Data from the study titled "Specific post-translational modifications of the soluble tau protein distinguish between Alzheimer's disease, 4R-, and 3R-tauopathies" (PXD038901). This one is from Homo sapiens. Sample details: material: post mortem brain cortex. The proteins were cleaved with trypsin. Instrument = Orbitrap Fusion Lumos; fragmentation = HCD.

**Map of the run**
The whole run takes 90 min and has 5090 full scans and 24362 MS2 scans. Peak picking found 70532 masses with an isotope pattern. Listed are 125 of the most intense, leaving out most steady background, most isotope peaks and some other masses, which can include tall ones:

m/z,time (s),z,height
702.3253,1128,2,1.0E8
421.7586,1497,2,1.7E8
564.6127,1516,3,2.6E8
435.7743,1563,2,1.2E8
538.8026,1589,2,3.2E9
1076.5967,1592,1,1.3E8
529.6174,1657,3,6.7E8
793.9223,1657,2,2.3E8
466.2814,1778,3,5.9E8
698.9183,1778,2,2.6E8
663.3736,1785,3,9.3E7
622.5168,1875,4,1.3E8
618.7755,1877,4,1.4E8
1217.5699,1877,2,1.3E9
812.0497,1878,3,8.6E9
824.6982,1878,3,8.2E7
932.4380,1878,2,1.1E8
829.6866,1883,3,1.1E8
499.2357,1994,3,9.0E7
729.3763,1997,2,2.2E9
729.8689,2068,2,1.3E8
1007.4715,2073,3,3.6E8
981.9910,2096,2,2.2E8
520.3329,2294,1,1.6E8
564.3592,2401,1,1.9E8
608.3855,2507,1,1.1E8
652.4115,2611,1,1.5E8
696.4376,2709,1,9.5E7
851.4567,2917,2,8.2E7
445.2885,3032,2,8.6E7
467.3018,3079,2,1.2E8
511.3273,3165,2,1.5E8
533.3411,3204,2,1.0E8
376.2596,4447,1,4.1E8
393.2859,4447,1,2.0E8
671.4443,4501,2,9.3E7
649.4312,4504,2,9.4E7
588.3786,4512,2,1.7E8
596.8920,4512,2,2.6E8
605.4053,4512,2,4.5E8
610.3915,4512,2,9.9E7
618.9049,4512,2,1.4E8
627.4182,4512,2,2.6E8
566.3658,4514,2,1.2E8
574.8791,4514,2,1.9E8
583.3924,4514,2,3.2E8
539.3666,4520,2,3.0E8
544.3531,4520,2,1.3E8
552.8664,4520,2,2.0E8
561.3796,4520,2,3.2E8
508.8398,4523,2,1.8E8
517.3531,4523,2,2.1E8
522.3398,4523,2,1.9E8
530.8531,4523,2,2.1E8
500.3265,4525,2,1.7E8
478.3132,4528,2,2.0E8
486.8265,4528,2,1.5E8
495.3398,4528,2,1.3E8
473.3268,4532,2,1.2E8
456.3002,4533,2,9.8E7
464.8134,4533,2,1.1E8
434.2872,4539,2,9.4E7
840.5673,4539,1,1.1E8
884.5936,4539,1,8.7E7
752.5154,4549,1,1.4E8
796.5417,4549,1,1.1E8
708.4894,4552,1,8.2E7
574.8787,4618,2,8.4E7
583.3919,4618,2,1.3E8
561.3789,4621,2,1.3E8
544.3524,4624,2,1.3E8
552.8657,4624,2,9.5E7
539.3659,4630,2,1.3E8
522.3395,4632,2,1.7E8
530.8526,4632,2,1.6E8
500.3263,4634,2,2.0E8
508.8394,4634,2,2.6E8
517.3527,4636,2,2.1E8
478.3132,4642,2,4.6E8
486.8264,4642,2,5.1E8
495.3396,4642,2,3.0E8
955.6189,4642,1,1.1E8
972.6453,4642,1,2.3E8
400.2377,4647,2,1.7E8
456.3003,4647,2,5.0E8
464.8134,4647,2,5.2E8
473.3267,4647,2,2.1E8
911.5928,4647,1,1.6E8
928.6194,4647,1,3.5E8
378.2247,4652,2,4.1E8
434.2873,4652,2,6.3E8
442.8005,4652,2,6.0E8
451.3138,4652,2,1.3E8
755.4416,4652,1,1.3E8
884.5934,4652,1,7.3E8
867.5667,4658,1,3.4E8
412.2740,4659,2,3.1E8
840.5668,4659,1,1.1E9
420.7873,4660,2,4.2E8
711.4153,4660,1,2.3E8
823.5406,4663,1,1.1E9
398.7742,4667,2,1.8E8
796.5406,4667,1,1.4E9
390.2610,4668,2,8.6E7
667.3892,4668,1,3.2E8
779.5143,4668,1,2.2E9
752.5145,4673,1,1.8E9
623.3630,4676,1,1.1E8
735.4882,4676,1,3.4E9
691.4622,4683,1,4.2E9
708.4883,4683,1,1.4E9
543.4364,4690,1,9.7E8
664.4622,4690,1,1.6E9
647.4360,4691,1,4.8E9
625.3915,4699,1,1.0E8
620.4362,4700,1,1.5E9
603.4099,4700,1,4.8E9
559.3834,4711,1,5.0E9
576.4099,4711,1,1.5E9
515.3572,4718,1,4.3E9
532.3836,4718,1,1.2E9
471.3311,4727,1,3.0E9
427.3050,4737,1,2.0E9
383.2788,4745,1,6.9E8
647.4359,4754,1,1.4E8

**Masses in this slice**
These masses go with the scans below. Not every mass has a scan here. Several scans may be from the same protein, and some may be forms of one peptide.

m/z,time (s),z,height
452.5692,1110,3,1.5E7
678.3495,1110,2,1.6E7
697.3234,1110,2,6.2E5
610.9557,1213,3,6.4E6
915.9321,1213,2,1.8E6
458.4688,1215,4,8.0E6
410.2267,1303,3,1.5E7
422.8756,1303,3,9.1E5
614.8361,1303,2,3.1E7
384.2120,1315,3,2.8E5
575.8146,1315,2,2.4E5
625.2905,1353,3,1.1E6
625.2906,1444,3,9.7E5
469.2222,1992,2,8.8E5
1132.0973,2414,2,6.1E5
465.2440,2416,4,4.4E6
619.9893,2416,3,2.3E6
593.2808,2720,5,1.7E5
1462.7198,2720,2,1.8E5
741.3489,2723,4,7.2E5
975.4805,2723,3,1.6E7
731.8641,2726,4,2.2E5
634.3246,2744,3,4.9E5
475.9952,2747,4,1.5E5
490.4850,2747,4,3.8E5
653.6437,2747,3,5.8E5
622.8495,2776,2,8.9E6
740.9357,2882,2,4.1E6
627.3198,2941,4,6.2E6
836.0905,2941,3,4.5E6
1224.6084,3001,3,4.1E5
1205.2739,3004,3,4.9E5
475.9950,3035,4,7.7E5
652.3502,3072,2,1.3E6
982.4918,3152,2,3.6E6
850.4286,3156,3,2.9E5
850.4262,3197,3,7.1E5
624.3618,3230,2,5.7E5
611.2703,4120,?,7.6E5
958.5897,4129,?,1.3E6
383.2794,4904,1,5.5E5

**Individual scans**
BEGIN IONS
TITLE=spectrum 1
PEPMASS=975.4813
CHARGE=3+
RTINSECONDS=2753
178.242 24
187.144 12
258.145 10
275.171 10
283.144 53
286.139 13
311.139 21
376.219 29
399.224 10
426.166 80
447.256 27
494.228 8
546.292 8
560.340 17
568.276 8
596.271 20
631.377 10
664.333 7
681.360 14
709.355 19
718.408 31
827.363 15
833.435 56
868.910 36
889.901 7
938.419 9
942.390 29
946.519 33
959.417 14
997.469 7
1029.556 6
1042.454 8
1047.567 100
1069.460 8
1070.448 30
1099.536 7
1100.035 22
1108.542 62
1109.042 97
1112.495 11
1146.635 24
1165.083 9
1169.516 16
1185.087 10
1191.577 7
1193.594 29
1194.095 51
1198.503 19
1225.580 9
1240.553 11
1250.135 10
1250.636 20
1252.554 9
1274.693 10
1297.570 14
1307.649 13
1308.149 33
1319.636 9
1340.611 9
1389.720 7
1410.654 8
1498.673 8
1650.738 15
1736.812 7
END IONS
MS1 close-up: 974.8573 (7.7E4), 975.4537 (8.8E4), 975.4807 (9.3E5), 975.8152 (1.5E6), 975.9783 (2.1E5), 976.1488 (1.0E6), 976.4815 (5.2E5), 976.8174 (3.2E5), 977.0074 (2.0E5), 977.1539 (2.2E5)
Proposed sequence: YFDLGLPNRDQTDDQVTIDSALATQK
Estimated probability: 0.99
Annotation: 275.171 y2, 376.219 y3, 447.256 y4, 560.340 y5, 631.377 y6, 718.408 y7, 833.435 y8, 946.519 y9, 1047.567 y10, 1146.635 y11, 1274.693 y12, 1389.720 y13, 1108.542 y20 2+, 1165.083 y21 2+, 1193.594 y22 2+, 1250.135 y23 2+, 1307.649 y24 2+, 311.139 b2, 426.166 b3, 596.271 b5, 709.355 b6, 1191.577 b10, 1319.636 b11, 1650.738 b14, 889.901 b15 2+, 258.145 y2-NH3, 1029.556 y10-H2O, 1099.536 y20-H2O 2+, 1100.035 y20-NH3 2+, 1185.087 y22-NH3 2+, 283.144 a2, 568.276 a5, 681.360 a6, 286.139 internal DLG, 399.224 internal DLGL, 1109.042 y20 2+ isotope, 1194.095 y22 2+ isotope, 1250.636 y23 2+ isotope, 1308.149 y24 2+ isotope

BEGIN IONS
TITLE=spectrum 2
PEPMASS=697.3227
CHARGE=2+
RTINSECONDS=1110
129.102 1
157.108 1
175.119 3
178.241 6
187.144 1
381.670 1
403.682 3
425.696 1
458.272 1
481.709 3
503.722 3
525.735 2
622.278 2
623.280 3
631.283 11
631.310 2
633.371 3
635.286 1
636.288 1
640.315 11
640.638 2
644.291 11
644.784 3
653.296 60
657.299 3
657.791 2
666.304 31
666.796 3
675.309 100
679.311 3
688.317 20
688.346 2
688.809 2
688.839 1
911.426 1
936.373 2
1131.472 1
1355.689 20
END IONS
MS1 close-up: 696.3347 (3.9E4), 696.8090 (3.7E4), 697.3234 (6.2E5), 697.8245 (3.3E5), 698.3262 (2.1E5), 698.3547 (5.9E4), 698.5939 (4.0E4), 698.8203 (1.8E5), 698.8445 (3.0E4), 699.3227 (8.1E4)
Proposed sequence: unknown

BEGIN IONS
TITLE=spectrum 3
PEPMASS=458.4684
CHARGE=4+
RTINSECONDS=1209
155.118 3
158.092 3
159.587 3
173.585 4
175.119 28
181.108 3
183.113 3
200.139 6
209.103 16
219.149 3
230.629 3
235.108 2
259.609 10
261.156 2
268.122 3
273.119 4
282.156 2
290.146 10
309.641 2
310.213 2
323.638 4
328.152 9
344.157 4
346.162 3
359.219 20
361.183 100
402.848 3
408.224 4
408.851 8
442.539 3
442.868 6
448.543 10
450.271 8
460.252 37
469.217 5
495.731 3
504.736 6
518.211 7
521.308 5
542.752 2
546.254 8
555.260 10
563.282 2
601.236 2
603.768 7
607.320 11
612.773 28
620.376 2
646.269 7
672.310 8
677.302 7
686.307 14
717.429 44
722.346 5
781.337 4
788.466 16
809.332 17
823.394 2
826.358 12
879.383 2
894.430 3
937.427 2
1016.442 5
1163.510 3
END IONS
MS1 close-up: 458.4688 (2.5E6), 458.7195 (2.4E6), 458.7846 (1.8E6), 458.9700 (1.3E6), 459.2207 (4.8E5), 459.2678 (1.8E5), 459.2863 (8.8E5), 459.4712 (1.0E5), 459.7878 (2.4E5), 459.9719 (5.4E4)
Proposed sequence: HAHGDQYKATDFVADR
Estimated probability: 0.99
Annotation: 175.119 y1, 290.146 y2, 361.183 y3, 460.252 y4, 230.629 y4 2+, 607.320 y5, 722.346 y6, 823.394 y7, 894.430 y8, 209.103 b2, 346.162 b3, 173.585 b3 2+, 518.211 b5, 259.609 b5 2+, 646.269 b6, 323.638 b6 2+, 809.332 b7, 937.427 b8, 469.217 b8 2+, 504.736 b9 2+, 555.260 b10 2+, 612.773 b11 2+, 408.851 b11 3+, 686.307 b12 2+, 158.092 y1-NH3, 273.119 y2-NH3, 344.157 y3-NH3, 328.152 b3-H2O, 495.731 b9-H2O 2+, 546.254 b10-H2O 2+, 603.768 b11-H2O 2+, 677.302 b12-H2O 2+, 181.108 a2, 781.337 a7
Another precursor seems to contribute: KAPVLFNK, 2+, precursor 458.78. Ions: 200.139 b2, 261.156 y2, 408.224 y3, 521.308 y4, 620.376 y5, 717.429 y6, 788.466 y7

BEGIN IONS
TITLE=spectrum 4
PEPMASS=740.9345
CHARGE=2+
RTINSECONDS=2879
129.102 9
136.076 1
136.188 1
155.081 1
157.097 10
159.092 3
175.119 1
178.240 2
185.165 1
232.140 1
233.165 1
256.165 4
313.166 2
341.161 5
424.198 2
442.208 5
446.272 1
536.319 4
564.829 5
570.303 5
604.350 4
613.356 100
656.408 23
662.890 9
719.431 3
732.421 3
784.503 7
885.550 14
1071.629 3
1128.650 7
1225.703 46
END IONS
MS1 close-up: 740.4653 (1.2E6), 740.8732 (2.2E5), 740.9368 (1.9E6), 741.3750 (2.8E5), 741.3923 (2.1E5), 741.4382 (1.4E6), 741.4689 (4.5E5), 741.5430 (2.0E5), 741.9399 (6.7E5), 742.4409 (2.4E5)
Proposed sequence: [+43.0058]-LVPGWTKPITIGR
Estimated probability: 0.85
Close rivals: something else (confidence 0.15)
Annotation: 175.119 y1, 232.140 y2, 446.272 y4, 656.408 y6, 784.503 y7, 885.550 y8, 1071.629 y9, 536.319 y9 2+, 1128.650 y10, 564.829 y10 2+, 1225.703 y11, 613.356 y11 2+, 662.890 y12 2+, 157.097 b1, 256.165 b2, 604.350 y11-H2O 2+, 129.102 a1, 732.421 precursor-NH3 2+, 155.081 internal PG, 341.161 internal PGW, 442.208 internal PGWT, 570.303 internal PGWTK, 159.092 W immonium

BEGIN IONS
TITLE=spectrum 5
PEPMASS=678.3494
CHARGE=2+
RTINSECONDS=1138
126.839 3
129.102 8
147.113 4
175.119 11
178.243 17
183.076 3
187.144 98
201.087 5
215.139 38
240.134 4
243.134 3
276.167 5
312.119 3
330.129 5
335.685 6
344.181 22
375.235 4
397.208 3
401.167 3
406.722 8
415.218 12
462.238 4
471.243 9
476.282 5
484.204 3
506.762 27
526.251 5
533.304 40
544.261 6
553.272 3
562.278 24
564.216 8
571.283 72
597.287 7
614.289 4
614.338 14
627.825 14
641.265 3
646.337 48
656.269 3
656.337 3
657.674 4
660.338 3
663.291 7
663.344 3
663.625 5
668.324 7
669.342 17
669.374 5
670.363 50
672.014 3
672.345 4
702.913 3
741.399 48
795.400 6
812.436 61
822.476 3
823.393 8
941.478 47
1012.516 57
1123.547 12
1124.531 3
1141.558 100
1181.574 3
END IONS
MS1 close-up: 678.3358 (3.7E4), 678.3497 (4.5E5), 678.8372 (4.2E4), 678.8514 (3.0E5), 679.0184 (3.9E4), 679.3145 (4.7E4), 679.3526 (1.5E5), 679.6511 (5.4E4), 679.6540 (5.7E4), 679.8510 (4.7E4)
Proposed sequence: TIEAEAAHGTVTR
Estimated probability: 0.99
Annotation: 175.119 y1, 276.167 y2, 375.235 y3, 476.282 y4, 533.304 y5, 670.363 y6, 335.685 y6 2+, 741.399 y7, 812.436 y8, 406.722 y8 2+, 941.478 y9, 471.243 y9 2+, 1012.516 y10, 506.762 y10 2+, 1141.558 y11, 571.283 y11 2+, 627.825 y12 2+, 215.139 b2, 344.181 b3, 415.218 b4, 544.261 b5, 823.393 b8, 1181.574 b12, 462.238 y9-H2O 2+, 1123.547 y11-H2O, 1124.531 y11-NH3, 562.278 y11-H2O 2+, 397.208 b4-H2O, 526.251 b5-H2O, 597.287 b6-H2O, 668.324 b7-H2O, 187.144 a2, 795.400 a8, 669.342 precursor-H2O 2+, 183.076 internal EA-H2O, 201.087 internal EA, 243.134 internal IE, 312.119 internal EAE-H2O, 330.129 internal EAE, 401.167 internal EAEA

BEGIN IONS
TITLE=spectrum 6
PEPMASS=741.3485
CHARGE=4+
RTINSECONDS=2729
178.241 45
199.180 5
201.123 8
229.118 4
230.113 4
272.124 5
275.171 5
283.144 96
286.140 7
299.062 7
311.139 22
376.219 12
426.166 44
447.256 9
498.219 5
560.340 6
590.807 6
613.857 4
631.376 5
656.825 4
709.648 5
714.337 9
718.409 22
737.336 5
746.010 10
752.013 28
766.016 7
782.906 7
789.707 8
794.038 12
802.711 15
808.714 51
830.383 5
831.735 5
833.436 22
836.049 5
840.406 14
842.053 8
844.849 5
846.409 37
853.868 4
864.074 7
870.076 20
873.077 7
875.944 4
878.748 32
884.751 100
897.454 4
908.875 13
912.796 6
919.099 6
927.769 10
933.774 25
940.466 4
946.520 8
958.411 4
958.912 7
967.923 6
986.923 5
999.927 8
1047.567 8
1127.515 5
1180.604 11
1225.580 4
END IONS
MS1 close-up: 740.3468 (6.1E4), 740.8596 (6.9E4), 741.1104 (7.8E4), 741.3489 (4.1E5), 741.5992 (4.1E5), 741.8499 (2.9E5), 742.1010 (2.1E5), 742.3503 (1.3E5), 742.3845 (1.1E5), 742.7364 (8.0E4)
Against scan 1, the neutral mass is about 37.94 Da heavier. Recurring here: scan 1's y3, y4, y5, y6, y7, y8, y9 and y10. Moved by the same mass, divided by the ion's charge: scan 1's b15 2+ to 908.875, y20 2+ to 1127.515.
Proposed sequence: YFDLGLPNRDQTDDQVTIDSALATQK, carrying a calcium ion in place of two protons (+37.947 Da) at an undetermined site
Estimated probability: 0.90
Annotation: 275.171 y2, 376.219 y3, 447.256 y4, 560.340 y5, 631.376 y6, 718.409 y7, 833.436 y8, 946.520 y9, 1047.567 y10, 714.337 y13 2+, 1127.515 y20 2+, 752.013 y20 3+, 789.707 y21 3+, 808.714 y22 3+, 846.409 y23 3+, 884.751 y24 3+, 933.774 y25 3+, 311.139 b2, 426.166 b3, 844.849 b14 2+, 908.875 b15 2+, 958.411 b16 2+, 999.927 b17-H2O 2+, 283.144 a2, 201.123 internal VT, 229.118 internal DL, 230.113 internal QT, 286.140 internal DLG, 958.912 b16 2+ isotope

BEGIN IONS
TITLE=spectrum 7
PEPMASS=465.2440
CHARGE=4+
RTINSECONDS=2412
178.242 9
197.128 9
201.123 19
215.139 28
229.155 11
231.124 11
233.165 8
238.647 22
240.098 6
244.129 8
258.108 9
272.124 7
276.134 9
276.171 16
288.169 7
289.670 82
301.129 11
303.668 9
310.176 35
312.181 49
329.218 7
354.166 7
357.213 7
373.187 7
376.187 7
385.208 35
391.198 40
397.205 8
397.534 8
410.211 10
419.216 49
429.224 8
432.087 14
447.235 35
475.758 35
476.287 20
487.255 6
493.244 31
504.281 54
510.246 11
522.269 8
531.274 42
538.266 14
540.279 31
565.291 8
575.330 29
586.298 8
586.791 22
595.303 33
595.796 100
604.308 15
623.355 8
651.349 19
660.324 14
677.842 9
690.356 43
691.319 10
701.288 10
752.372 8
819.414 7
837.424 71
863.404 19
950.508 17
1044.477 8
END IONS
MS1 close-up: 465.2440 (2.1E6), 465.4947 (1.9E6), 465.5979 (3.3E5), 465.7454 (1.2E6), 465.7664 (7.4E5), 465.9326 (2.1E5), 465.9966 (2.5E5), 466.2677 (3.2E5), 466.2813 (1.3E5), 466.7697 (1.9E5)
Proposed sequence: FKDIFQEIFDKHYK
Estimated probability: 0.99
Annotation: 310.176 y2, 447.235 y3, 575.330 y4, 288.169 y4 2+, 690.356 y5, 837.424 y6, 419.216 y6 2+, 950.508 y7, 475.758 y7 2+, 540.279 y8 2+, 604.308 y9 2+, 677.842 y10 2+, 276.171 b2, 391.198 b3, 504.281 b4, 651.349 b5, 429.224 y3-H2O, 819.414 y6-H2O, 410.211 y6-H2O 2+, 531.274 y8-H2O 2+, 595.303 y9-H2O 2+, 595.796 y9-NH3 2+, 373.187 b3-H2O, 487.255 b4-NH3, 244.129 b4-NH3 2+, 476.287 a4, 623.355 a5, 240.098 internal QE-H2O, 258.108 internal QE, 276.134 internal FQ, 301.129 internal HY, 357.213 internal KDI, 376.187 internal DIF

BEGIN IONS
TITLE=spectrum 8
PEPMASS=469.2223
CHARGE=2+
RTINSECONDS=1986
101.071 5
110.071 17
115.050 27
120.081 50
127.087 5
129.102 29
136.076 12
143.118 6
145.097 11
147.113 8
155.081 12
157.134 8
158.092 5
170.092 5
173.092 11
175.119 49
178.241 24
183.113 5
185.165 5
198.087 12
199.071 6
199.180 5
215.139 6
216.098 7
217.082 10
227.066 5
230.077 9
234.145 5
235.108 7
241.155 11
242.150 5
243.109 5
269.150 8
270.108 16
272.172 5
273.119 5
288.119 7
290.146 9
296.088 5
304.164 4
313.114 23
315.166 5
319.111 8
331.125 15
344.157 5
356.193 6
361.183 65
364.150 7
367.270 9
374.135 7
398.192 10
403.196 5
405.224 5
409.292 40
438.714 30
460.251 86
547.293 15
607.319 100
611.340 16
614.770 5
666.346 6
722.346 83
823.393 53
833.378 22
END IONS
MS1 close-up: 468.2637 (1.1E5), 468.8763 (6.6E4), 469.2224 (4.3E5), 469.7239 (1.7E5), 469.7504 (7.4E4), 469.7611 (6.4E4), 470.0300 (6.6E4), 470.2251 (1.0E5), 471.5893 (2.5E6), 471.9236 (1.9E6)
Compared with scan 3, this peptide measures about 893.41 Da lighter. The peaks in common include that scan's y1, y2, y3, y4, y5, y6 and y7.
Proposed sequence: [+43.0058]-ATDFVADR
Estimated probability: 0.90
Annotation: 175.119 y1, 290.146 y2, 361.183 y3, 460.251 y4, 607.319 y5, 304.164 y5 2+, 722.346 y6, 823.393 y7, 115.050 b1, 216.098 b2, 331.125 b3, 158.092 y1-NH3, 273.119 y2-NH3, 344.157 y3-NH3, 403.196 y7-H2O 2+, 198.087 b2-H2O, 313.114 b3-H2O, 199.071 internal TD-H2O, 217.082 internal TD, 364.150 internal TDF, 120.081 F immonium

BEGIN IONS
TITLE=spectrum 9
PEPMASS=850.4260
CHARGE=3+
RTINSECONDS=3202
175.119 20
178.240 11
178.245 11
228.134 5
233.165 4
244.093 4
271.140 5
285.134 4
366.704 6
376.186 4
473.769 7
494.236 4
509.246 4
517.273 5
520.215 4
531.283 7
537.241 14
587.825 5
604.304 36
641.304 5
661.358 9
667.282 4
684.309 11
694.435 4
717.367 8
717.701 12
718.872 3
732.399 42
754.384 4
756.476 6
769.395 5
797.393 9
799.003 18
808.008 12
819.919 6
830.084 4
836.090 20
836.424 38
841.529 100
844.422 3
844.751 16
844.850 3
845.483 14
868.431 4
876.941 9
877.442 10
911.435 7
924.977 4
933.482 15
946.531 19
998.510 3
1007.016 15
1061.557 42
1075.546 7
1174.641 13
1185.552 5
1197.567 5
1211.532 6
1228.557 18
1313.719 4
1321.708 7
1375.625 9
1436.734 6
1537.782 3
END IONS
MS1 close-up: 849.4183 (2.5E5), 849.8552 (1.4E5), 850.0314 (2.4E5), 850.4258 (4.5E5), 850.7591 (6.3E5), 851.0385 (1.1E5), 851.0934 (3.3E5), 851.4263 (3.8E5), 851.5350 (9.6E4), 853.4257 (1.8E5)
Proposed sequence: [+43.0058]-LNEHFLNTTDFLDTIKSNLDR
Estimated probability: 0.60
Close rivals: something else (confidence 0.40)
Annotation: 175.119 y1, 517.273 y4, 604.304 y5, 732.399 y6, 366.704 y6 2+, 845.483 y7, 946.531 y8, 473.769 y8 2+, 1061.557 y9, 531.283 y9 2+, 1174.641 y10, 587.825 y10 2+, 1321.708 y11, 661.358 y11 2+, 1436.734 y12, 718.872 y12 2+, 1537.782 y13, 769.395 y13 2+, 819.919 y14 2+, 876.941 y15 2+, 933.482 y16 2+, 1007.016 y17 2+, 1075.546 y18 2+, 717.367 y18 3+, 271.140 b2, 537.241 b4, 684.309 b5, 797.393 b6, 911.435 b7, 1228.557 b10, 1375.625 b11, 868.431 y15-NH3 2+, 924.977 y16-NH3 2+, 998.510 y17-NH3 2+, 520.215 b4-NH3, 667.282 b5-NH3, 1211.532 b10-NH3, 509.246 a4, 844.422 precursor-H2O 3+, 844.751 precursor-NH3 3+, 228.134 internal LN, 244.093 internal NE, 285.134 internal HF, 376.186 internal DFL, 717.701 y18 3+ isotope, 877.442 y15 2+ isotope

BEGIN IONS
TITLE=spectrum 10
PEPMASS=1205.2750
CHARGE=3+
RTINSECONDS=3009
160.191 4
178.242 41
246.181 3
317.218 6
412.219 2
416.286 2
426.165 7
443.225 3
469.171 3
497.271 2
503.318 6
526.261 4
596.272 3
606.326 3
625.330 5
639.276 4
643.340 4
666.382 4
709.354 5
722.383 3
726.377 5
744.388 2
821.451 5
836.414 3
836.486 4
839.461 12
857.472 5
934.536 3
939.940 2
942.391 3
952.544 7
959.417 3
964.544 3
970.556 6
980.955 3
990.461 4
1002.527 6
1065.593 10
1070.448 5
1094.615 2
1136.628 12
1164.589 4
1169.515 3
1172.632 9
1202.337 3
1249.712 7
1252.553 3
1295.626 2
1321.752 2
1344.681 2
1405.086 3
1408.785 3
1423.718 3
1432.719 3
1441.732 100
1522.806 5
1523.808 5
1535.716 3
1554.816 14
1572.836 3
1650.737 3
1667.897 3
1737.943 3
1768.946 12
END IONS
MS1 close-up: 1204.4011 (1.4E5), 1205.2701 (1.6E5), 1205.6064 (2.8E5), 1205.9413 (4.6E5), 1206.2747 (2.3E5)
Relative to scan 1, this peptide measures about 689.38 Da heavier. Recurring here: that scan's b3, b5, b6 and b14. Moved by the same mass: that scan's y2 to 964.544 (y8 here), y3 to 1065.593 (y9 here), y4 to 1136.628 (y10 here), y5 to 1249.712 (y11 here), y8 to 1522.806 (y14 here).
Proposed sequence: YFDLGLPNRDQTDDQVTIDSALATQK[+42.0106]YSVAVK
Estimated probability: 0.90
Annotation: 246.181 y2, 317.218 y3, 416.286 y4, 503.318 y5, 666.382 y6, 836.486 y7, 964.544 y8, 1065.593 y9, 1136.628 y10, 1249.712 y11, 1522.806 y14, 426.165 b3, 596.272 b5, 709.354 b6, 1535.716 b13, 1650.737 b14, 980.955 b17-H2O 2+, 1523.808 y14 isotope

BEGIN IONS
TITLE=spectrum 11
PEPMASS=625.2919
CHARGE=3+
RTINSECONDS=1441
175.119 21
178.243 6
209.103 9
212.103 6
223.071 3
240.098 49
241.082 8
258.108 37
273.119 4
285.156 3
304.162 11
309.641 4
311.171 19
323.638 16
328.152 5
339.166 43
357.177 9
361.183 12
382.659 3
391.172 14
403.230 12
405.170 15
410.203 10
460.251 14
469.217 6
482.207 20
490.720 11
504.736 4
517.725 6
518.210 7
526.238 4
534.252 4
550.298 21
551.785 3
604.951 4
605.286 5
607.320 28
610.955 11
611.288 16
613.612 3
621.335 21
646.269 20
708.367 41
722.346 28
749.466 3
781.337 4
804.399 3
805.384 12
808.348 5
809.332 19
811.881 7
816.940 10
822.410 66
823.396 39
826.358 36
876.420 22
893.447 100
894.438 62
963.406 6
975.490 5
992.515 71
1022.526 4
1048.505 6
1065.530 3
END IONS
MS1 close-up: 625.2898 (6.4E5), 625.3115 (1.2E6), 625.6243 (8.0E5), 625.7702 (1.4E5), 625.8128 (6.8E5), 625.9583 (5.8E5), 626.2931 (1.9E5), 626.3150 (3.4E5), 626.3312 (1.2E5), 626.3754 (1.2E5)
Compared with scan 3, the neutral mass is about 43.01 Da heavier. Recurring here: scan 3's b7, y1, y3, y4, y5, y6, y7 and y8. Shifted by that mass, divided by the ion's charge: scan 3's b8 2+ to 490.720, b9 2+ to 526.238.
Proposed sequence: HAHGDQYK[+43.0058]ATDFVADR
Estimated probability: 0.90
Annotation: 175.119 y1, 361.183 y3, 460.251 y4, 607.320 y5, 304.162 y5 2+, 722.346 y6, 823.396 y7, 894.438 y8, 1065.530 y9, 209.103 b2, 518.210 b5, 646.269 b6, 323.638 b6 2+, 809.332 b7, 405.170 b7 2+, 490.720 b8 2+, 526.238 b9 2+, 273.119 y2-NH3, 805.384 y7-H2O, 876.420 y8-H2O, 1048.505 y9-NH3, 328.152 b3-H2O, 963.406 b8-NH3, 482.207 b8-NH3 2+, 517.725 b9-NH3 2+, 781.337 a7

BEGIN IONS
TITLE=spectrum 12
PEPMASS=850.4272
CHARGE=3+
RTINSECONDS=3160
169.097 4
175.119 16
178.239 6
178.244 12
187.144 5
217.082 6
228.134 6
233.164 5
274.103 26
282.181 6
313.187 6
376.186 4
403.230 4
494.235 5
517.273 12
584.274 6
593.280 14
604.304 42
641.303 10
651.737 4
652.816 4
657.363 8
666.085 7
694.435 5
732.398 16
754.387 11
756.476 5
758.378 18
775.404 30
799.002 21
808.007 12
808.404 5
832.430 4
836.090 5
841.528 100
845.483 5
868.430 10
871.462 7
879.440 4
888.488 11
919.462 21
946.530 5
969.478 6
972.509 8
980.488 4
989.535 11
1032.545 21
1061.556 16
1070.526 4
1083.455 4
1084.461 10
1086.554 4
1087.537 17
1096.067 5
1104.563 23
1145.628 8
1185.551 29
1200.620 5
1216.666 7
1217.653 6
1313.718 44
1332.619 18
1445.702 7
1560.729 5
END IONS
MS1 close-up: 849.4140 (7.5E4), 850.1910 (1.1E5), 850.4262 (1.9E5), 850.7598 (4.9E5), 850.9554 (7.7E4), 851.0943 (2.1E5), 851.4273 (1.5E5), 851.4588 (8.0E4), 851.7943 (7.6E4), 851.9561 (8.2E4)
Proposed sequence: LNEHFLNTTDFLDTIK[+43.0058]SNLDR
Estimated probability: 0.90
Annotation: 175.119 y1, 403.230 y3, 517.273 y4, 604.304 y5, 775.404 y6, 888.488 y7, 989.535 y8, 1104.563 y9, 1217.653 y10, 228.134 b2, 494.235 b4, 641.303 b5, 754.387 b6, 868.430 b7, 969.478 b8, 1070.526 b9, 1185.551 b10, 593.280 b10 2+, 1332.619 b11, 1445.702 b12, 1560.729 b13, 758.378 y6-NH3, 871.462 y7-NH3, 972.509 y8-NH3, 1086.554 y9-H2O, 1087.537 y9-NH3, 1200.620 y10-NH3, 584.274 b10-H2O 2+, 217.082 internal TD, 376.186 internal DFL

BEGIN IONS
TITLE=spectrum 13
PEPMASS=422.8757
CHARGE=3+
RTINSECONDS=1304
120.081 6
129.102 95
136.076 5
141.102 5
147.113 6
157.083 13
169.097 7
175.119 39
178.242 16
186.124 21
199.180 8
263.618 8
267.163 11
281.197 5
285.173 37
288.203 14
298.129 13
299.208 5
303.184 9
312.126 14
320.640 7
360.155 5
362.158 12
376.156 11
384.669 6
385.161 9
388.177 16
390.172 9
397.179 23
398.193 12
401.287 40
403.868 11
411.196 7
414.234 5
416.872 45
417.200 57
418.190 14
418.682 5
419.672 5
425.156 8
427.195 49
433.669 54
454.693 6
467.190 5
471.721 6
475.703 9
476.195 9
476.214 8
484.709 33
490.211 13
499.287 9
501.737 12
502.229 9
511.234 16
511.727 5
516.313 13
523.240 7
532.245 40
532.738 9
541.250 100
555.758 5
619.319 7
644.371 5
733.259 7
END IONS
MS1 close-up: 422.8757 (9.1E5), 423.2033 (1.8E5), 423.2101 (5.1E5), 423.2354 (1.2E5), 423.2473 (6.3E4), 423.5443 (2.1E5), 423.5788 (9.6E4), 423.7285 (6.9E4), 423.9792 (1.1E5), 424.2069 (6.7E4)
Proposed sequence: no confident match

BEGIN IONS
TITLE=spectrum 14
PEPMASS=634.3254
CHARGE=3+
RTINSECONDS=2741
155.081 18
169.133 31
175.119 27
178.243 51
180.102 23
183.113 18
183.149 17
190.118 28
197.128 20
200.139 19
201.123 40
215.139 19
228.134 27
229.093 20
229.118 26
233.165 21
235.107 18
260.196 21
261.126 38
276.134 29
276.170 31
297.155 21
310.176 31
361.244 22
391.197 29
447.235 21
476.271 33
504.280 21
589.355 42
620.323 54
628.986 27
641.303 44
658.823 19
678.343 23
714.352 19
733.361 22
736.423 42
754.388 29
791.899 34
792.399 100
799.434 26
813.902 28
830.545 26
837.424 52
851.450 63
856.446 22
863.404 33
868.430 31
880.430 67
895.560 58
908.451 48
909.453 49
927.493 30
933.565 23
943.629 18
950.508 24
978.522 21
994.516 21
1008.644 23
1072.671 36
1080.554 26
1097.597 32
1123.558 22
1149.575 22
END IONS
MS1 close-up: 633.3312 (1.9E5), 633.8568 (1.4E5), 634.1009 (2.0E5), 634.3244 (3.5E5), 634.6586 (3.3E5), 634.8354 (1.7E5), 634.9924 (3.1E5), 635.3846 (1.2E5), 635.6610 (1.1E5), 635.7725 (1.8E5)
Compared with scan 7, the neutral mass is about 43.01 Da heavier. Shared peaks include scan 7's b2, b3, b4, y2 and y3. Moved by the same mass: that scan's y5 to 733.361, y6 to 880.430.
Proposed sequence: FKDIFQEIFDK[+43.0058]HYK
Estimated probability: 0.85
Close rivals: something else (confidence 0.15)
Annotation: 310.176 y2, 447.235 y3, 733.361 y5, 880.430 y6, 276.170 b2, 391.197 b3, 504.280 b4, 908.451 b7, 863.404 y6-NH3, 909.453 b7 isotope

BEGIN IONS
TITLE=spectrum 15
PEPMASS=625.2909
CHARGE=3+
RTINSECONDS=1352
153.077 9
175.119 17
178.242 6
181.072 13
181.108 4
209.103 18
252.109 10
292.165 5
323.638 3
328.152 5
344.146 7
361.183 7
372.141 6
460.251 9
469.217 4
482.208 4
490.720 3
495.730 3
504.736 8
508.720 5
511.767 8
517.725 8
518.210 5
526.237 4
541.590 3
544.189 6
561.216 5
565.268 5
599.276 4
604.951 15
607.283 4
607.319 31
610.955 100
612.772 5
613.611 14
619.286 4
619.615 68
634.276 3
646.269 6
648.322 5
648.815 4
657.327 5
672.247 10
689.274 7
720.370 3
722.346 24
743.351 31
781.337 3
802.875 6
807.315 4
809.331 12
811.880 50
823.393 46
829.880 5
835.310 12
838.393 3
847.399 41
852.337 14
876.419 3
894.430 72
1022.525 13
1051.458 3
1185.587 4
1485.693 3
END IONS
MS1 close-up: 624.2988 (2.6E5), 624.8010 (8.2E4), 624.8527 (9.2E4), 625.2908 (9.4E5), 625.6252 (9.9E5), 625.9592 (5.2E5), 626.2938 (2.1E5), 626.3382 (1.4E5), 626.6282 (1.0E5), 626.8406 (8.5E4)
The same precursor as scan 11. A modification may sit on another residue here, which would move the fragments between the two sites. The peaks in common include scan 11's b9 2+, y1, y3, y4, y5, y6, y7 and y8.
Proposed sequence: [+43.0058]-HAHGDQYKATDFVADR
Estimated probability: 0.80
Close rivals: something else (confidence 0.20)
Annotation: 175.119 y1, 361.183 y3, 460.251 y4, 607.319 y5, 722.346 y6, 823.393 y7, 894.430 y8, 1022.525 y9, 511.767 y9 2+, 1185.587 y10, 657.327 y11 2+, 1485.693 y13, 743.351 y13 2+, 811.880 y14 2+, 541.590 y14 3+, 847.399 y15 2+, 565.268 y15 3+, 181.072 b1, 252.109 b2, 561.216 b5, 689.274 b6, 852.337 b7, 490.720 b8 2+, 526.237 b9 2+, 634.276 b11 2+, 876.419 y8-H2O, 648.322 y11-H2O 2+, 648.815 y11-NH3 2+, 802.875 y14-H2O 2+, 838.393 y15-H2O 2+, 672.247 b6-NH3, 835.310 b7-NH3, 482.208 b8-NH3 2+, 517.725 b9-NH3 2+, 153.077 a1, 619.286 precursor-H2O 3+, 619.615 precursor-NH3 3+, 181.108 internal AH-CO, 209.103 internal AH, 292.165 internal YK

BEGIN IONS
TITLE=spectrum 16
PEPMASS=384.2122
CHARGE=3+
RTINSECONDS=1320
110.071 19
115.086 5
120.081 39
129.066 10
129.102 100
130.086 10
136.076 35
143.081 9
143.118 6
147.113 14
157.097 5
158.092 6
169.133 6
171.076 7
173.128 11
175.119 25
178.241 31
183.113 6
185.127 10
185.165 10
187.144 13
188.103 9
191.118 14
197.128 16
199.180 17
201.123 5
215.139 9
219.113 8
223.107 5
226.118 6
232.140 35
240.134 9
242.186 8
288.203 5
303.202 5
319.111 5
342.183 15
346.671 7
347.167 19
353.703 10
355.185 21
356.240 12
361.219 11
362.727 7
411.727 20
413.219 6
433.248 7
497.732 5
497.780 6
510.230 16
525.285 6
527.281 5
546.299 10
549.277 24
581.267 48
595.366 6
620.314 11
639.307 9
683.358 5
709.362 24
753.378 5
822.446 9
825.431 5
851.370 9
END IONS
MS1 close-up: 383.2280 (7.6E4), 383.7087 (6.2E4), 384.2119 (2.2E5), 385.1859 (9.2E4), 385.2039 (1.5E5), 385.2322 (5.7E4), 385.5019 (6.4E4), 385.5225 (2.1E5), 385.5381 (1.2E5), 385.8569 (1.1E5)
Proposed sequence: NTILKAYDGR
Estimated probability: 0.99
Annotation: 175.119 y1, 232.140 y2, 347.167 y3, 510.230 y4, 581.267 y5, 709.362 y6, 355.185 y6 2+, 822.446 y7, 411.727 y7 2+, 158.092 y1-NH3, 346.671 y6-NH3 2+, 188.103 a2, 136.076 Y immonium

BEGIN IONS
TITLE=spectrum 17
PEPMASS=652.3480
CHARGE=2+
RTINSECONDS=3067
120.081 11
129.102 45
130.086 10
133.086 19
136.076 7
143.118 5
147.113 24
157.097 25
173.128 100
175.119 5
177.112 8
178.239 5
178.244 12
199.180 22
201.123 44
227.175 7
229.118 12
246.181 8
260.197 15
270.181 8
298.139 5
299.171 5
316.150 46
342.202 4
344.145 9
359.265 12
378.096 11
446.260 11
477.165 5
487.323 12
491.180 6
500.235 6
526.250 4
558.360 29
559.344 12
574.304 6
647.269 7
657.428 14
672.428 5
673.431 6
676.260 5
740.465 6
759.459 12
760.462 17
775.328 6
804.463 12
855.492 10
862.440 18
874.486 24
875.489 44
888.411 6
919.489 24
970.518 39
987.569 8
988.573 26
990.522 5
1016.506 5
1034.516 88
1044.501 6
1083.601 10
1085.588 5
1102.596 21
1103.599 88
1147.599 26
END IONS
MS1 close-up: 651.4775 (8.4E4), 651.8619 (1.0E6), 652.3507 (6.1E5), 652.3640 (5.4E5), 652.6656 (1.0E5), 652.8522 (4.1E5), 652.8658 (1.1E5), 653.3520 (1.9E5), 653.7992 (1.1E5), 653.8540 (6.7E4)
Proposed sequence: [+43.0058]-LIDDM[+15.9949]VAQVLK
Estimated probability: 0.85
Close rivals: something else (confidence 0.15)
Annotation: 147.113 y1, 260.197 y2, 359.265 y3, 487.323 y4, 558.360 y5, 657.428 y6, 804.463 y7, 919.489 y8, 1034.516 y9, 1147.599 y10, 574.304 y10 2+, 157.097 b1, 270.181 b2, 500.235 b4, 647.269 b5, 1044.501 b9, 130.086 y1-NH3, 740.465 y7-CH4SO, 855.492 y8-CH4SO, 970.518 y9-CH4SO, 1016.506 y9-H2O, 1083.601 y10-CH4SO, 129.102 a1, 299.171 internal VAQ, 344.145 internal IDD, 378.096 internal DDM[+15.9949], 477.165 internal DDM[+15.9949]V, 491.180 internal IDDM[+15.9949]

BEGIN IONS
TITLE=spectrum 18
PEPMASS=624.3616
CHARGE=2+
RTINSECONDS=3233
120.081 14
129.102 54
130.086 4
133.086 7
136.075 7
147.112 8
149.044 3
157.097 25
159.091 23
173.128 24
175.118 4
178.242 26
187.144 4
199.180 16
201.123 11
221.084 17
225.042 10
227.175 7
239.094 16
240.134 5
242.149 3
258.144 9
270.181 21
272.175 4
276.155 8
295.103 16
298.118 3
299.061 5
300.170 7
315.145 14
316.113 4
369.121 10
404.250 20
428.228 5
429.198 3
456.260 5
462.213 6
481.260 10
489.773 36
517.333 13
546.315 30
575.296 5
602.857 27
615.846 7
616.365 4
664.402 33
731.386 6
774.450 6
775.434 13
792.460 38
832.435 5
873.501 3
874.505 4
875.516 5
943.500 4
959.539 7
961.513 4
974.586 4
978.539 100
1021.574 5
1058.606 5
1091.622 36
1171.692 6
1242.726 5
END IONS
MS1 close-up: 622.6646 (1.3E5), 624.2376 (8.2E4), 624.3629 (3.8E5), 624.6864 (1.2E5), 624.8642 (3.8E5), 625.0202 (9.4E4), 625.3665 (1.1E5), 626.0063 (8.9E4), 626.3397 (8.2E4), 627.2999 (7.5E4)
Proposed sequence: [+43.0058]-IIWQFIKEK
Estimated probability: 0.85
Close rivals: something else (confidence 0.15)
Annotation: 147.112 y1, 276.155 y2, 404.250 y3, 517.333 y4, 664.402 y5, 792.460 y6, 978.539 y7, 489.773 y7 2+, 1091.622 y8, 546.315 y8 2+, 157.097 b1, 270.181 b2, 456.260 b3, 731.386 b5, 130.086 y1-NH3, 258.144 y2-H2O, 774.450 y6-H2O, 775.434 y6-NH3, 961.513 y7-NH3, 481.260 y7-NH3 2+, 129.102 a1, 615.846 precursor-NH3 2+, 272.175 internal IW-CO, 300.170 internal IW, 315.145 internal WQ, 428.228 internal IWQ, 462.213 internal WQF, 575.296 internal IWQF, 120.081 F immonium, 159.091 W immonium

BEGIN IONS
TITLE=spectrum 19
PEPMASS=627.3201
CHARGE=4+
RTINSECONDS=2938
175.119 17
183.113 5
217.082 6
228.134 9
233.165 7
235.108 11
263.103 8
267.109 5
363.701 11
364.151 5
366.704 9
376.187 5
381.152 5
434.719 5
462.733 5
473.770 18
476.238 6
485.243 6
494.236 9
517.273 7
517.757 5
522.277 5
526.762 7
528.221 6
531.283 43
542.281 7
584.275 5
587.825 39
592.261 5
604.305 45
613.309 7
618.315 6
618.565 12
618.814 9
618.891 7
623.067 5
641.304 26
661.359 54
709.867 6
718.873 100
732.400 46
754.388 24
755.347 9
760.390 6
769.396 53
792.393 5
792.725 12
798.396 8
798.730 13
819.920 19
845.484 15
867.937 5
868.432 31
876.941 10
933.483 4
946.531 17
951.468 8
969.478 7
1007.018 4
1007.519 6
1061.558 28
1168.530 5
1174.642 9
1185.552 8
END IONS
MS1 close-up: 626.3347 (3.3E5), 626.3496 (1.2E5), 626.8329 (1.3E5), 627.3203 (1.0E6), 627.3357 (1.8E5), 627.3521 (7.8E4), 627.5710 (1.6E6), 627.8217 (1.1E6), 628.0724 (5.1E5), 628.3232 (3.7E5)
Against scan 12, the neutral mass is about 43.01 Da lighter. The peaks in common include scan 12's b5, b6, b7, b8, b10, y1, y4 and y5. Moved by the same mass: scan 12's y6 to 732.400, y7 to 845.484, y8 to 946.531, y9 to 1061.558, y10 to 1174.642.
Proposed sequence: LNEHFLNTTDFLDTIKSNLDR
Estimated probability: 0.99
Annotation: 175.119 y1, 517.273 y4, 604.305 y5, 732.400 y6, 366.704 y6 2+, 845.484 y7, 946.531 y8, 473.770 y8 2+, 1061.558 y9, 531.283 y9 2+, 1174.642 y10, 587.825 y10 2+, 661.359 y11 2+, 718.873 y12 2+, 769.396 y13 2+, 819.920 y14 2+, 876.941 y15 2+, 933.483 y16 2+, 1007.018 y17 2+, 798.396 y20 3+, 228.134 b2, 494.236 b4, 641.304 b5, 754.388 b6, 868.432 b7, 434.719 b7 2+, 969.478 b8, 485.243 b8 2+, 1185.552 b10, 522.277 y9-H2O 2+, 709.867 y12-H2O 2+, 867.937 y15-H2O 2+, 951.468 b8-H2O, 476.238 b8-H2O 2+, 526.762 b9-H2O 2+, 1168.530 b10-NH3, 584.275 b10-H2O 2+, 613.309 a5, 623.067 precursor-NH3 4+, 217.082 internal TD, 235.108 internal DF-CO, 263.103 internal DF, 267.109 internal EH, 364.151 internal TDF, 376.187 internal DFL, 381.152 internal NEH, 528.221 internal NEHF, 798.730 y20 3+ isotope, 1007.519 y17 2+ isotope

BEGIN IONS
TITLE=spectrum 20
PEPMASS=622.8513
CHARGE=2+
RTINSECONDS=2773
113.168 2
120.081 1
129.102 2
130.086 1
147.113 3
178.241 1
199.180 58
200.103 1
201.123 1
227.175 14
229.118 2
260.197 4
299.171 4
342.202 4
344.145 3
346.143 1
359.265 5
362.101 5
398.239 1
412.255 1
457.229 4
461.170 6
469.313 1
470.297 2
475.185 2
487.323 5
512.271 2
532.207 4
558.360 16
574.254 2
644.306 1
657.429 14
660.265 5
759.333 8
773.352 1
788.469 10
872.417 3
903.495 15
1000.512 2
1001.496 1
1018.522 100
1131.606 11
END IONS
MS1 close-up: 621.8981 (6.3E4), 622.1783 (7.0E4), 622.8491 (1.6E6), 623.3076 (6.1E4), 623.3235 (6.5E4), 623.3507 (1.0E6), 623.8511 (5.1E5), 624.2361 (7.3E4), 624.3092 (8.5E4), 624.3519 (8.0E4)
Relative to scan 17, the neutral mass is about 58.99 Da lighter. Recurring here: scan 17's y1, y2, y3, y4, y5 and y6.
Proposed sequence: LIDDMVAQVLK
Estimated probability: 0.99
Annotation: 147.113 y1, 260.197 y2, 359.265 y3, 487.323 y4, 558.360 y5, 657.429 y6, 788.469 y7, 903.495 y8, 1018.522 y9, 1131.606 y10, 227.175 b2, 342.202 b3, 457.229 b4, 129.102 y1-H2O, 130.086 y1-NH3, 469.313 y4-H2O, 470.297 y4-NH3, 1000.512 y9-H2O, 1001.496 y9-NH3, 199.180 a2, 200.103 internal AQ, 201.123 internal ID-CO, 229.118 internal ID, 299.171 internal VAQ, 344.145 internal IDD, 346.143 internal DMV, 362.101 internal DDM, 398.239 internal VAQV, 412.255 internal AQVL, 461.170 internal DDMV, 475.185 internal IDDM

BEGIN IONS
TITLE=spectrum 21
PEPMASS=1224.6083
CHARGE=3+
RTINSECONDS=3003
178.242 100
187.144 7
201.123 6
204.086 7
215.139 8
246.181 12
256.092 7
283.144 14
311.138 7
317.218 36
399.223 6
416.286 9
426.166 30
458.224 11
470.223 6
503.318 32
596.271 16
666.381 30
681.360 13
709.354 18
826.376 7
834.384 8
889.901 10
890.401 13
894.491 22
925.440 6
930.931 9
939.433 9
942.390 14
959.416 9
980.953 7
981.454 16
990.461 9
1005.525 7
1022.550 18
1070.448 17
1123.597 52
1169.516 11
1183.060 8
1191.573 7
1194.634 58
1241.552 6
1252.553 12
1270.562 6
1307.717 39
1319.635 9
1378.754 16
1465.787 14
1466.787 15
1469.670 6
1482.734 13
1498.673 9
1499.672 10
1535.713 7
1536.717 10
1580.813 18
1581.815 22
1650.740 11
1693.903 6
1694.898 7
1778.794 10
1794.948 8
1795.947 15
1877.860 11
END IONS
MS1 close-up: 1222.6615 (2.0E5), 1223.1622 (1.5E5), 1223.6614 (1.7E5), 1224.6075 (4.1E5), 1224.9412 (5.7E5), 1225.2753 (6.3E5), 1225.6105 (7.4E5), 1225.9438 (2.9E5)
Against scan 10, this peptide measures about 58.00 Da heavier. The peaks in common include scan 10's b6, b13, b14, y2, y3, y4, y5 and y6. Shifted by that mass: scan 10's y7 to 894.491, y8 to 1022.550, y9 to 1123.597, y10 to 1194.634, y11 to 1307.717.
Proposed sequence: YFDLGLPNRDQTDDQVTIDSALATQK[+100.0160]YSVAVK
Estimated probability: 0.90
Annotation: 246.181 y2, 317.218 y3, 416.286 y4, 503.318 y5, 666.381 y6, 894.491 y7, 1022.550 y8, 1123.597 y9, 1194.634 y10, 1307.717 y11, 1378.754 y12, 1465.787 y13, 1580.813 y14, 1693.903 y15, 1794.948 y16, 311.138 b2, 426.166 b3, 596.271 b5, 709.354 b6, 1191.573 b10, 1319.635 b11, 1535.713 b13, 1650.740 b14, 1778.794 b15, 889.901 b15 2+, 1877.860 b16, 939.433 b16 2+, 1005.525 y8-NH3, 980.953 b17-H2O 2+, 981.454 b17-NH3 2+, 283.144 a2, 681.360 a6, 187.144 internal TI-CO, 201.123 internal VT, 215.139 internal TI, 399.223 internal DLGL, 458.224 internal TQK[+100.0160], 890.401 b15 2+ isotope, 1466.787 y13 isotope, 1536.717 b13 isotope, 1581.815 y14 isotope, 1694.898 y15 isotope, 1795.947 y16 isotope

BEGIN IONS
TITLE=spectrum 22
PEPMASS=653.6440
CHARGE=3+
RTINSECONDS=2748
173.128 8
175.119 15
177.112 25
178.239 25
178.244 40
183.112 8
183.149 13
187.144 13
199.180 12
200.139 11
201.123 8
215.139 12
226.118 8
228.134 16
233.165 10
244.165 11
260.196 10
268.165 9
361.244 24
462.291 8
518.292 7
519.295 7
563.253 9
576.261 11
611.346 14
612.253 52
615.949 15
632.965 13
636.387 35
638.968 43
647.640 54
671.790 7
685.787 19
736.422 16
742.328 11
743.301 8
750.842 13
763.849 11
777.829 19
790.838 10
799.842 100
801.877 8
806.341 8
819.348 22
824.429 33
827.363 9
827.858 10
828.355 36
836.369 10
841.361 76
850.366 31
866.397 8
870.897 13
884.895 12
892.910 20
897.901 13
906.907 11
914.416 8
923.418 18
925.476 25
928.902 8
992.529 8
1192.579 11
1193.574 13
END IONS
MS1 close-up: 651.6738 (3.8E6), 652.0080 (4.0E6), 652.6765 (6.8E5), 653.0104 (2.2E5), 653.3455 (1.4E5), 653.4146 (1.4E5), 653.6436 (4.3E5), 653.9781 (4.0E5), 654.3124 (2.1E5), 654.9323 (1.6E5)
Proposed sequence: LNEHFLNTTDFLDTIK + a calcium ion in place of two protons (+37.947 Da) (site open)
Estimated probability: 0.90
Annotation: 260.196 y2, 361.244 y3, 736.422 y6, 801.877 y13 2+, 866.397 y14 2+, 923.418 y15 2+, 615.949 y15 3+, 228.134 b2, 612.253 b10 2+, 685.787 b11 2+, 742.328 b12 2+, 799.842 b13 2+, 850.366 b14 2+, 906.907 b15 2+, 914.416 y15-H2O 2+, 790.838 b13-H2O 2+, 841.361 b14-H2O 2+, 897.901 b15-H2O 2+, 200.139 a2, 647.640 precursor-H2O 3+, 187.144 internal TI-CO, 215.139 internal TI

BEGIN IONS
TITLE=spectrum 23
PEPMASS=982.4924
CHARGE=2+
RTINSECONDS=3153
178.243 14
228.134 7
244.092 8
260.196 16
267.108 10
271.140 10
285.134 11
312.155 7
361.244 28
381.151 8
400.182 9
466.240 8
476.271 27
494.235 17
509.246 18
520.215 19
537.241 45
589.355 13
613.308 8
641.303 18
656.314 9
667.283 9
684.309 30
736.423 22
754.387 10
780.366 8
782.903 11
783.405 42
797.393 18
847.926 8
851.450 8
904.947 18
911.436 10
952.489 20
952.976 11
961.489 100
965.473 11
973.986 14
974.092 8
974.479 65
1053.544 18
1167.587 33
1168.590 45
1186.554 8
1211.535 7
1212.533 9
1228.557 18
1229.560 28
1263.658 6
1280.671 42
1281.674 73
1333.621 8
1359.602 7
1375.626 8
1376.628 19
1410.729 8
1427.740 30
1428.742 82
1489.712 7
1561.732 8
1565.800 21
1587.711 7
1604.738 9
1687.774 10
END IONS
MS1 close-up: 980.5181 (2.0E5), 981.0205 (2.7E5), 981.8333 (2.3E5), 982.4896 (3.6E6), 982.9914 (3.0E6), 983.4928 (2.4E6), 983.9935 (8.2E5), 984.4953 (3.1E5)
Relative to scan 22, this peptide measures about 5.06 Da heavier. The peaks in common include that scan's y2, y3 and y6.
Proposed sequence: [+43.0058]-LNEHFLNTTDFLDTIK
Estimated probability: 0.80
Close rivals: something else (confidence 0.20)
Annotation: 260.196 y2, 361.244 y3, 476.271 y4, 589.355 y5, 736.423 y6, 851.450 y7, 952.489 y8, 1053.544 y9, 1167.587 y10, 1280.671 y11, 1427.740 y12, 782.903 y13 2+, 271.140 b2, 400.182 b3, 537.241 b4, 684.309 b5, 797.393 b6, 911.436 b7, 1228.557 b10, 1375.626 b11, 520.215 b4-NH3, 667.283 b5-NH3, 780.366 b6-NH3, 1211.535 b10-NH3, 509.246 a4, 656.314 a5, 973.986 precursor-NH3 2+, 381.151 internal NEH, 1168.590 y10 isotope, 1212.533 b10-NH3 isotope

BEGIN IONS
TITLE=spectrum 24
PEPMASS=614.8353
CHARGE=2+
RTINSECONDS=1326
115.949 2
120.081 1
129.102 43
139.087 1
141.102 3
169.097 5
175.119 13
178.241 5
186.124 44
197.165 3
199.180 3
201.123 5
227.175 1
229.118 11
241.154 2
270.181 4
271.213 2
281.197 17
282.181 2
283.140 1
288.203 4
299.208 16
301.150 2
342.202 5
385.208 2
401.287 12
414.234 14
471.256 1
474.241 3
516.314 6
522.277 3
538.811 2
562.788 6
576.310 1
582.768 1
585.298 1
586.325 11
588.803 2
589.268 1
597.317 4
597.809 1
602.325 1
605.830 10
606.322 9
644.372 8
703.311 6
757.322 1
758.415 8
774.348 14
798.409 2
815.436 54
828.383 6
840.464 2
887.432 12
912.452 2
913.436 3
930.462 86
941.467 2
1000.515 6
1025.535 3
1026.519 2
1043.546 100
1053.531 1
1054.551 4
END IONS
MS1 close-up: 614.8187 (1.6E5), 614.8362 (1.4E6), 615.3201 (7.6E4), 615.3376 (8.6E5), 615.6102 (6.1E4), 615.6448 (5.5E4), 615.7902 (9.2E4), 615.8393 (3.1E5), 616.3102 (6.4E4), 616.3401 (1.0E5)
Proposed sequence: GKLDGNQDLIR
Estimated probability: 0.99
Annotation: 175.119 y1, 288.203 y2, 401.287 y3, 516.314 y4, 644.372 y5, 758.415 y6, 815.436 y7, 930.462 y8, 1043.546 y9, 522.277 y9 2+, 586.325 y10 2+, 186.124 b2, 299.208 b3, 414.234 b4, 471.256 b5, 585.298 b6, 828.383 b8, 941.467 b9, 1054.551 b10, 798.409 y7-NH3, 912.452 y8-H2O, 913.436 y8-NH3, 1025.535 y9-H2O, 1026.519 y9-NH3, 169.097 b2-NH3, 281.197 b3-H2O, 282.181 b3-NH3, 271.213 a3, 605.830 precursor-H2O 2+, 606.322 precursor-NH3 2+, 199.180 internal LI-CO, 201.123 internal LD-CO, 227.175 internal LI, 229.118 internal LD, 342.202 internal DLI

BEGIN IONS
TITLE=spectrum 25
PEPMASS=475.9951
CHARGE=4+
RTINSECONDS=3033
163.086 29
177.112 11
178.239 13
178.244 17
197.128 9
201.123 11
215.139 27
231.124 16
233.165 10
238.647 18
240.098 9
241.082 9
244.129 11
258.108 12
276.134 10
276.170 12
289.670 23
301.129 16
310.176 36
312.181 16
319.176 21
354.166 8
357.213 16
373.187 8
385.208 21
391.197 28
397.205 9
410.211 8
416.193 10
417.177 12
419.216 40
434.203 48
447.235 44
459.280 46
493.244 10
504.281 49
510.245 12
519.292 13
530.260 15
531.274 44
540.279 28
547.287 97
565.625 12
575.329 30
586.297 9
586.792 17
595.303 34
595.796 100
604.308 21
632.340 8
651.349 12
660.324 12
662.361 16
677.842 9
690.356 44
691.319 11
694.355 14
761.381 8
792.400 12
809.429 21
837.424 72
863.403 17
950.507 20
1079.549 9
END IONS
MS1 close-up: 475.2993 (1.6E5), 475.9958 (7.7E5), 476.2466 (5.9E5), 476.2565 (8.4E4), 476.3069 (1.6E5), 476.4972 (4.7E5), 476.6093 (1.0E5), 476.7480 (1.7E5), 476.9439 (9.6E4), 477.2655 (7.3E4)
Relative to scan 7, the neutral mass is about 43.00 Da heavier. The peaks in common include that scan's y4, y5, y6, y6 2+, y7, y8 2+, y9 2+ and y10 2+. Moved by the same mass: that scan's b2 to 319.176, b3 to 434.203, b4 to 547.287, b5 to 694.355.
Proposed sequence: [+43.0058]-FKDIFQEIFDKHYK
Estimated probability: 0.80
Close rivals: something else (confidence 0.20)
Annotation: 310.176 y2, 447.235 y3, 575.329 y4, 690.356 y5, 837.424 y6, 419.216 y6 2+, 950.507 y7, 1079.549 y8, 540.279 y8 2+, 604.308 y9 2+, 677.842 y10 2+, 319.176 b2, 434.203 b3, 547.287 b4, 694.355 b5, 410.211 y6-H2O 2+, 595.303 y9-H2O 2+, 595.796 y9-NH3 2+, 416.193 b3-H2O, 417.177 b3-NH3, 530.260 b4-NH3, 163.086 a1, 519.292 a4, 240.098 internal QE-H2O, 244.129 internal KD, 258.108 internal QE, 276.134 internal FQ, 301.129 internal HY, 357.213 internal KDI, 391.197 internal FDK, 504.281 internal KDIF

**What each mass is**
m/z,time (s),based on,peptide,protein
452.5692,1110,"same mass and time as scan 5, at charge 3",TIEAEAAHGTVTR,IDH2
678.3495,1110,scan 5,TIEAEAAHGTVTR,IDH2
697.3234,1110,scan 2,no label,-
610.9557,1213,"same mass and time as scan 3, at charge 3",HAHGDQYKATDFVADR,IDH2
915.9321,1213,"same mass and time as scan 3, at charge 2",HAHGDQYKATDFVADR,IDH2
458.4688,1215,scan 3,HAHGDQYKATDFVADR,IDH2
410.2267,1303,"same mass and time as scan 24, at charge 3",GKLDGNQDLIR,IDH2
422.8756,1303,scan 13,no label,-
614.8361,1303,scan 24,GKLDGNQDLIR,IDH2
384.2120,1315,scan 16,NTILKAYDGR,IDH2
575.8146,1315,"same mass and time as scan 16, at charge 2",NTILKAYDGR,IDH2
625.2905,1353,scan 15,[+43.0058]-HAHGDQYKATDFVADR (uncertain),"IDH2, if the peptide is right"
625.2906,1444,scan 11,HAHGDQYK[+43.0058]ATDFVADR,IDH2
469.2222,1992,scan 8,[+43.0058]-ATDFVADR,IDH2
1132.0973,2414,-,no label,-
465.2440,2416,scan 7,FKDIFQEIFDKHYK,IDH2
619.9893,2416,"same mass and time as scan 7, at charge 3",FKDIFQEIFDKHYK,IDH2
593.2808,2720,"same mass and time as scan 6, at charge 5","YFDLGLPNRDQTDDQVTIDSALATQK plus a calcium ion in place of two protons (+37.947 Da), site not determined",IDH2
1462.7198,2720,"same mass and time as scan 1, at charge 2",YFDLGLPNRDQTDDQVTIDSALATQK,IDH2
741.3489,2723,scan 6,"YFDLGLPNRDQTDDQVTIDSALATQK and a calcium ion in place of two protons (+37.947 Da), position not fixed by the fragments",IDH2
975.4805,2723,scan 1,YFDLGLPNRDQTDDQVTIDSALATQK,IDH2
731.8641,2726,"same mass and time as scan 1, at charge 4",YFDLGLPNRDQTDDQVTIDSALATQK,IDH2
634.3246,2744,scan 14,FKDIFQEIFDK[+43.0058]HYK,IDH2
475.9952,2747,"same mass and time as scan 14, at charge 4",FKDIFQEIFDK[+43.0058]HYK,IDH2
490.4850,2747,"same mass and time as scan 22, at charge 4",LNEHFLNTTDFLDTIK with a calcium ion in place of two protons (+37.947 Da); the site is not settled,IDH2
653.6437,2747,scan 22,LNEHFLNTTDFLDTIK with a calcium ion in place of two protons (+37.947 Da); the site is not settled,IDH2
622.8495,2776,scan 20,LIDDMVAQVLK,IDH2
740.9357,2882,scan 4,[+43.0058]-LVPGWTKPITIGR,IDH2
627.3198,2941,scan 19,LNEHFLNTTDFLDTIKSNLDR,IDH2
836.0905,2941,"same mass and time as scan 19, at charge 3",LNEHFLNTTDFLDTIKSNLDR,IDH2
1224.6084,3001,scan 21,YFDLGLPNRDQTDDQVTIDSALATQK[+100.0160]YSVAVK,IDH2
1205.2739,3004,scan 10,YFDLGLPNRDQTDDQVTIDSALATQK[+42.0106]YSVAVK,IDH2
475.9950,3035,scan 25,[+43.0058]-FKDIFQEIFDKHYK (uncertain),"IDH2, if the peptide is right"
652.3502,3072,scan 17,[+43.0058]-LIDDM[+15.9949]VAQVLK,IDH2
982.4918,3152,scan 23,[+43.0058]-LNEHFLNTTDFLDTIK (uncertain),"IDH2, if the peptide is right"
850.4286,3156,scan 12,LNEHFLNTTDFLDTIK[+43.0058]SNLDR,IDH2
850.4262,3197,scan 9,[+43.0058]-LNEHFLNTTDFLDTIKSNLDR (uncertain),"IDH2, if the peptide is right"
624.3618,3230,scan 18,[+43.0058]-IIWQFIKEK,IDH2
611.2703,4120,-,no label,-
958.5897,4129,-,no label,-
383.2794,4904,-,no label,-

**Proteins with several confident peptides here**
- Scans 1, 3, 4, 5, 6, 7, 8, 10, 11, 12, 14, 16, 17, 18, 19, 20, 21, 22 and 24: 13 peptides of Isocitrate dehydrogenase [NADP], mitochondrial (IDH2, P48735). These scans cover residues 61-69, 81-112, 160-188, 252-275, 289-299, 341-353, 383-393 and 427-447 of its 452 residues. Scans 9, 15, 23 and 25 may belong here too.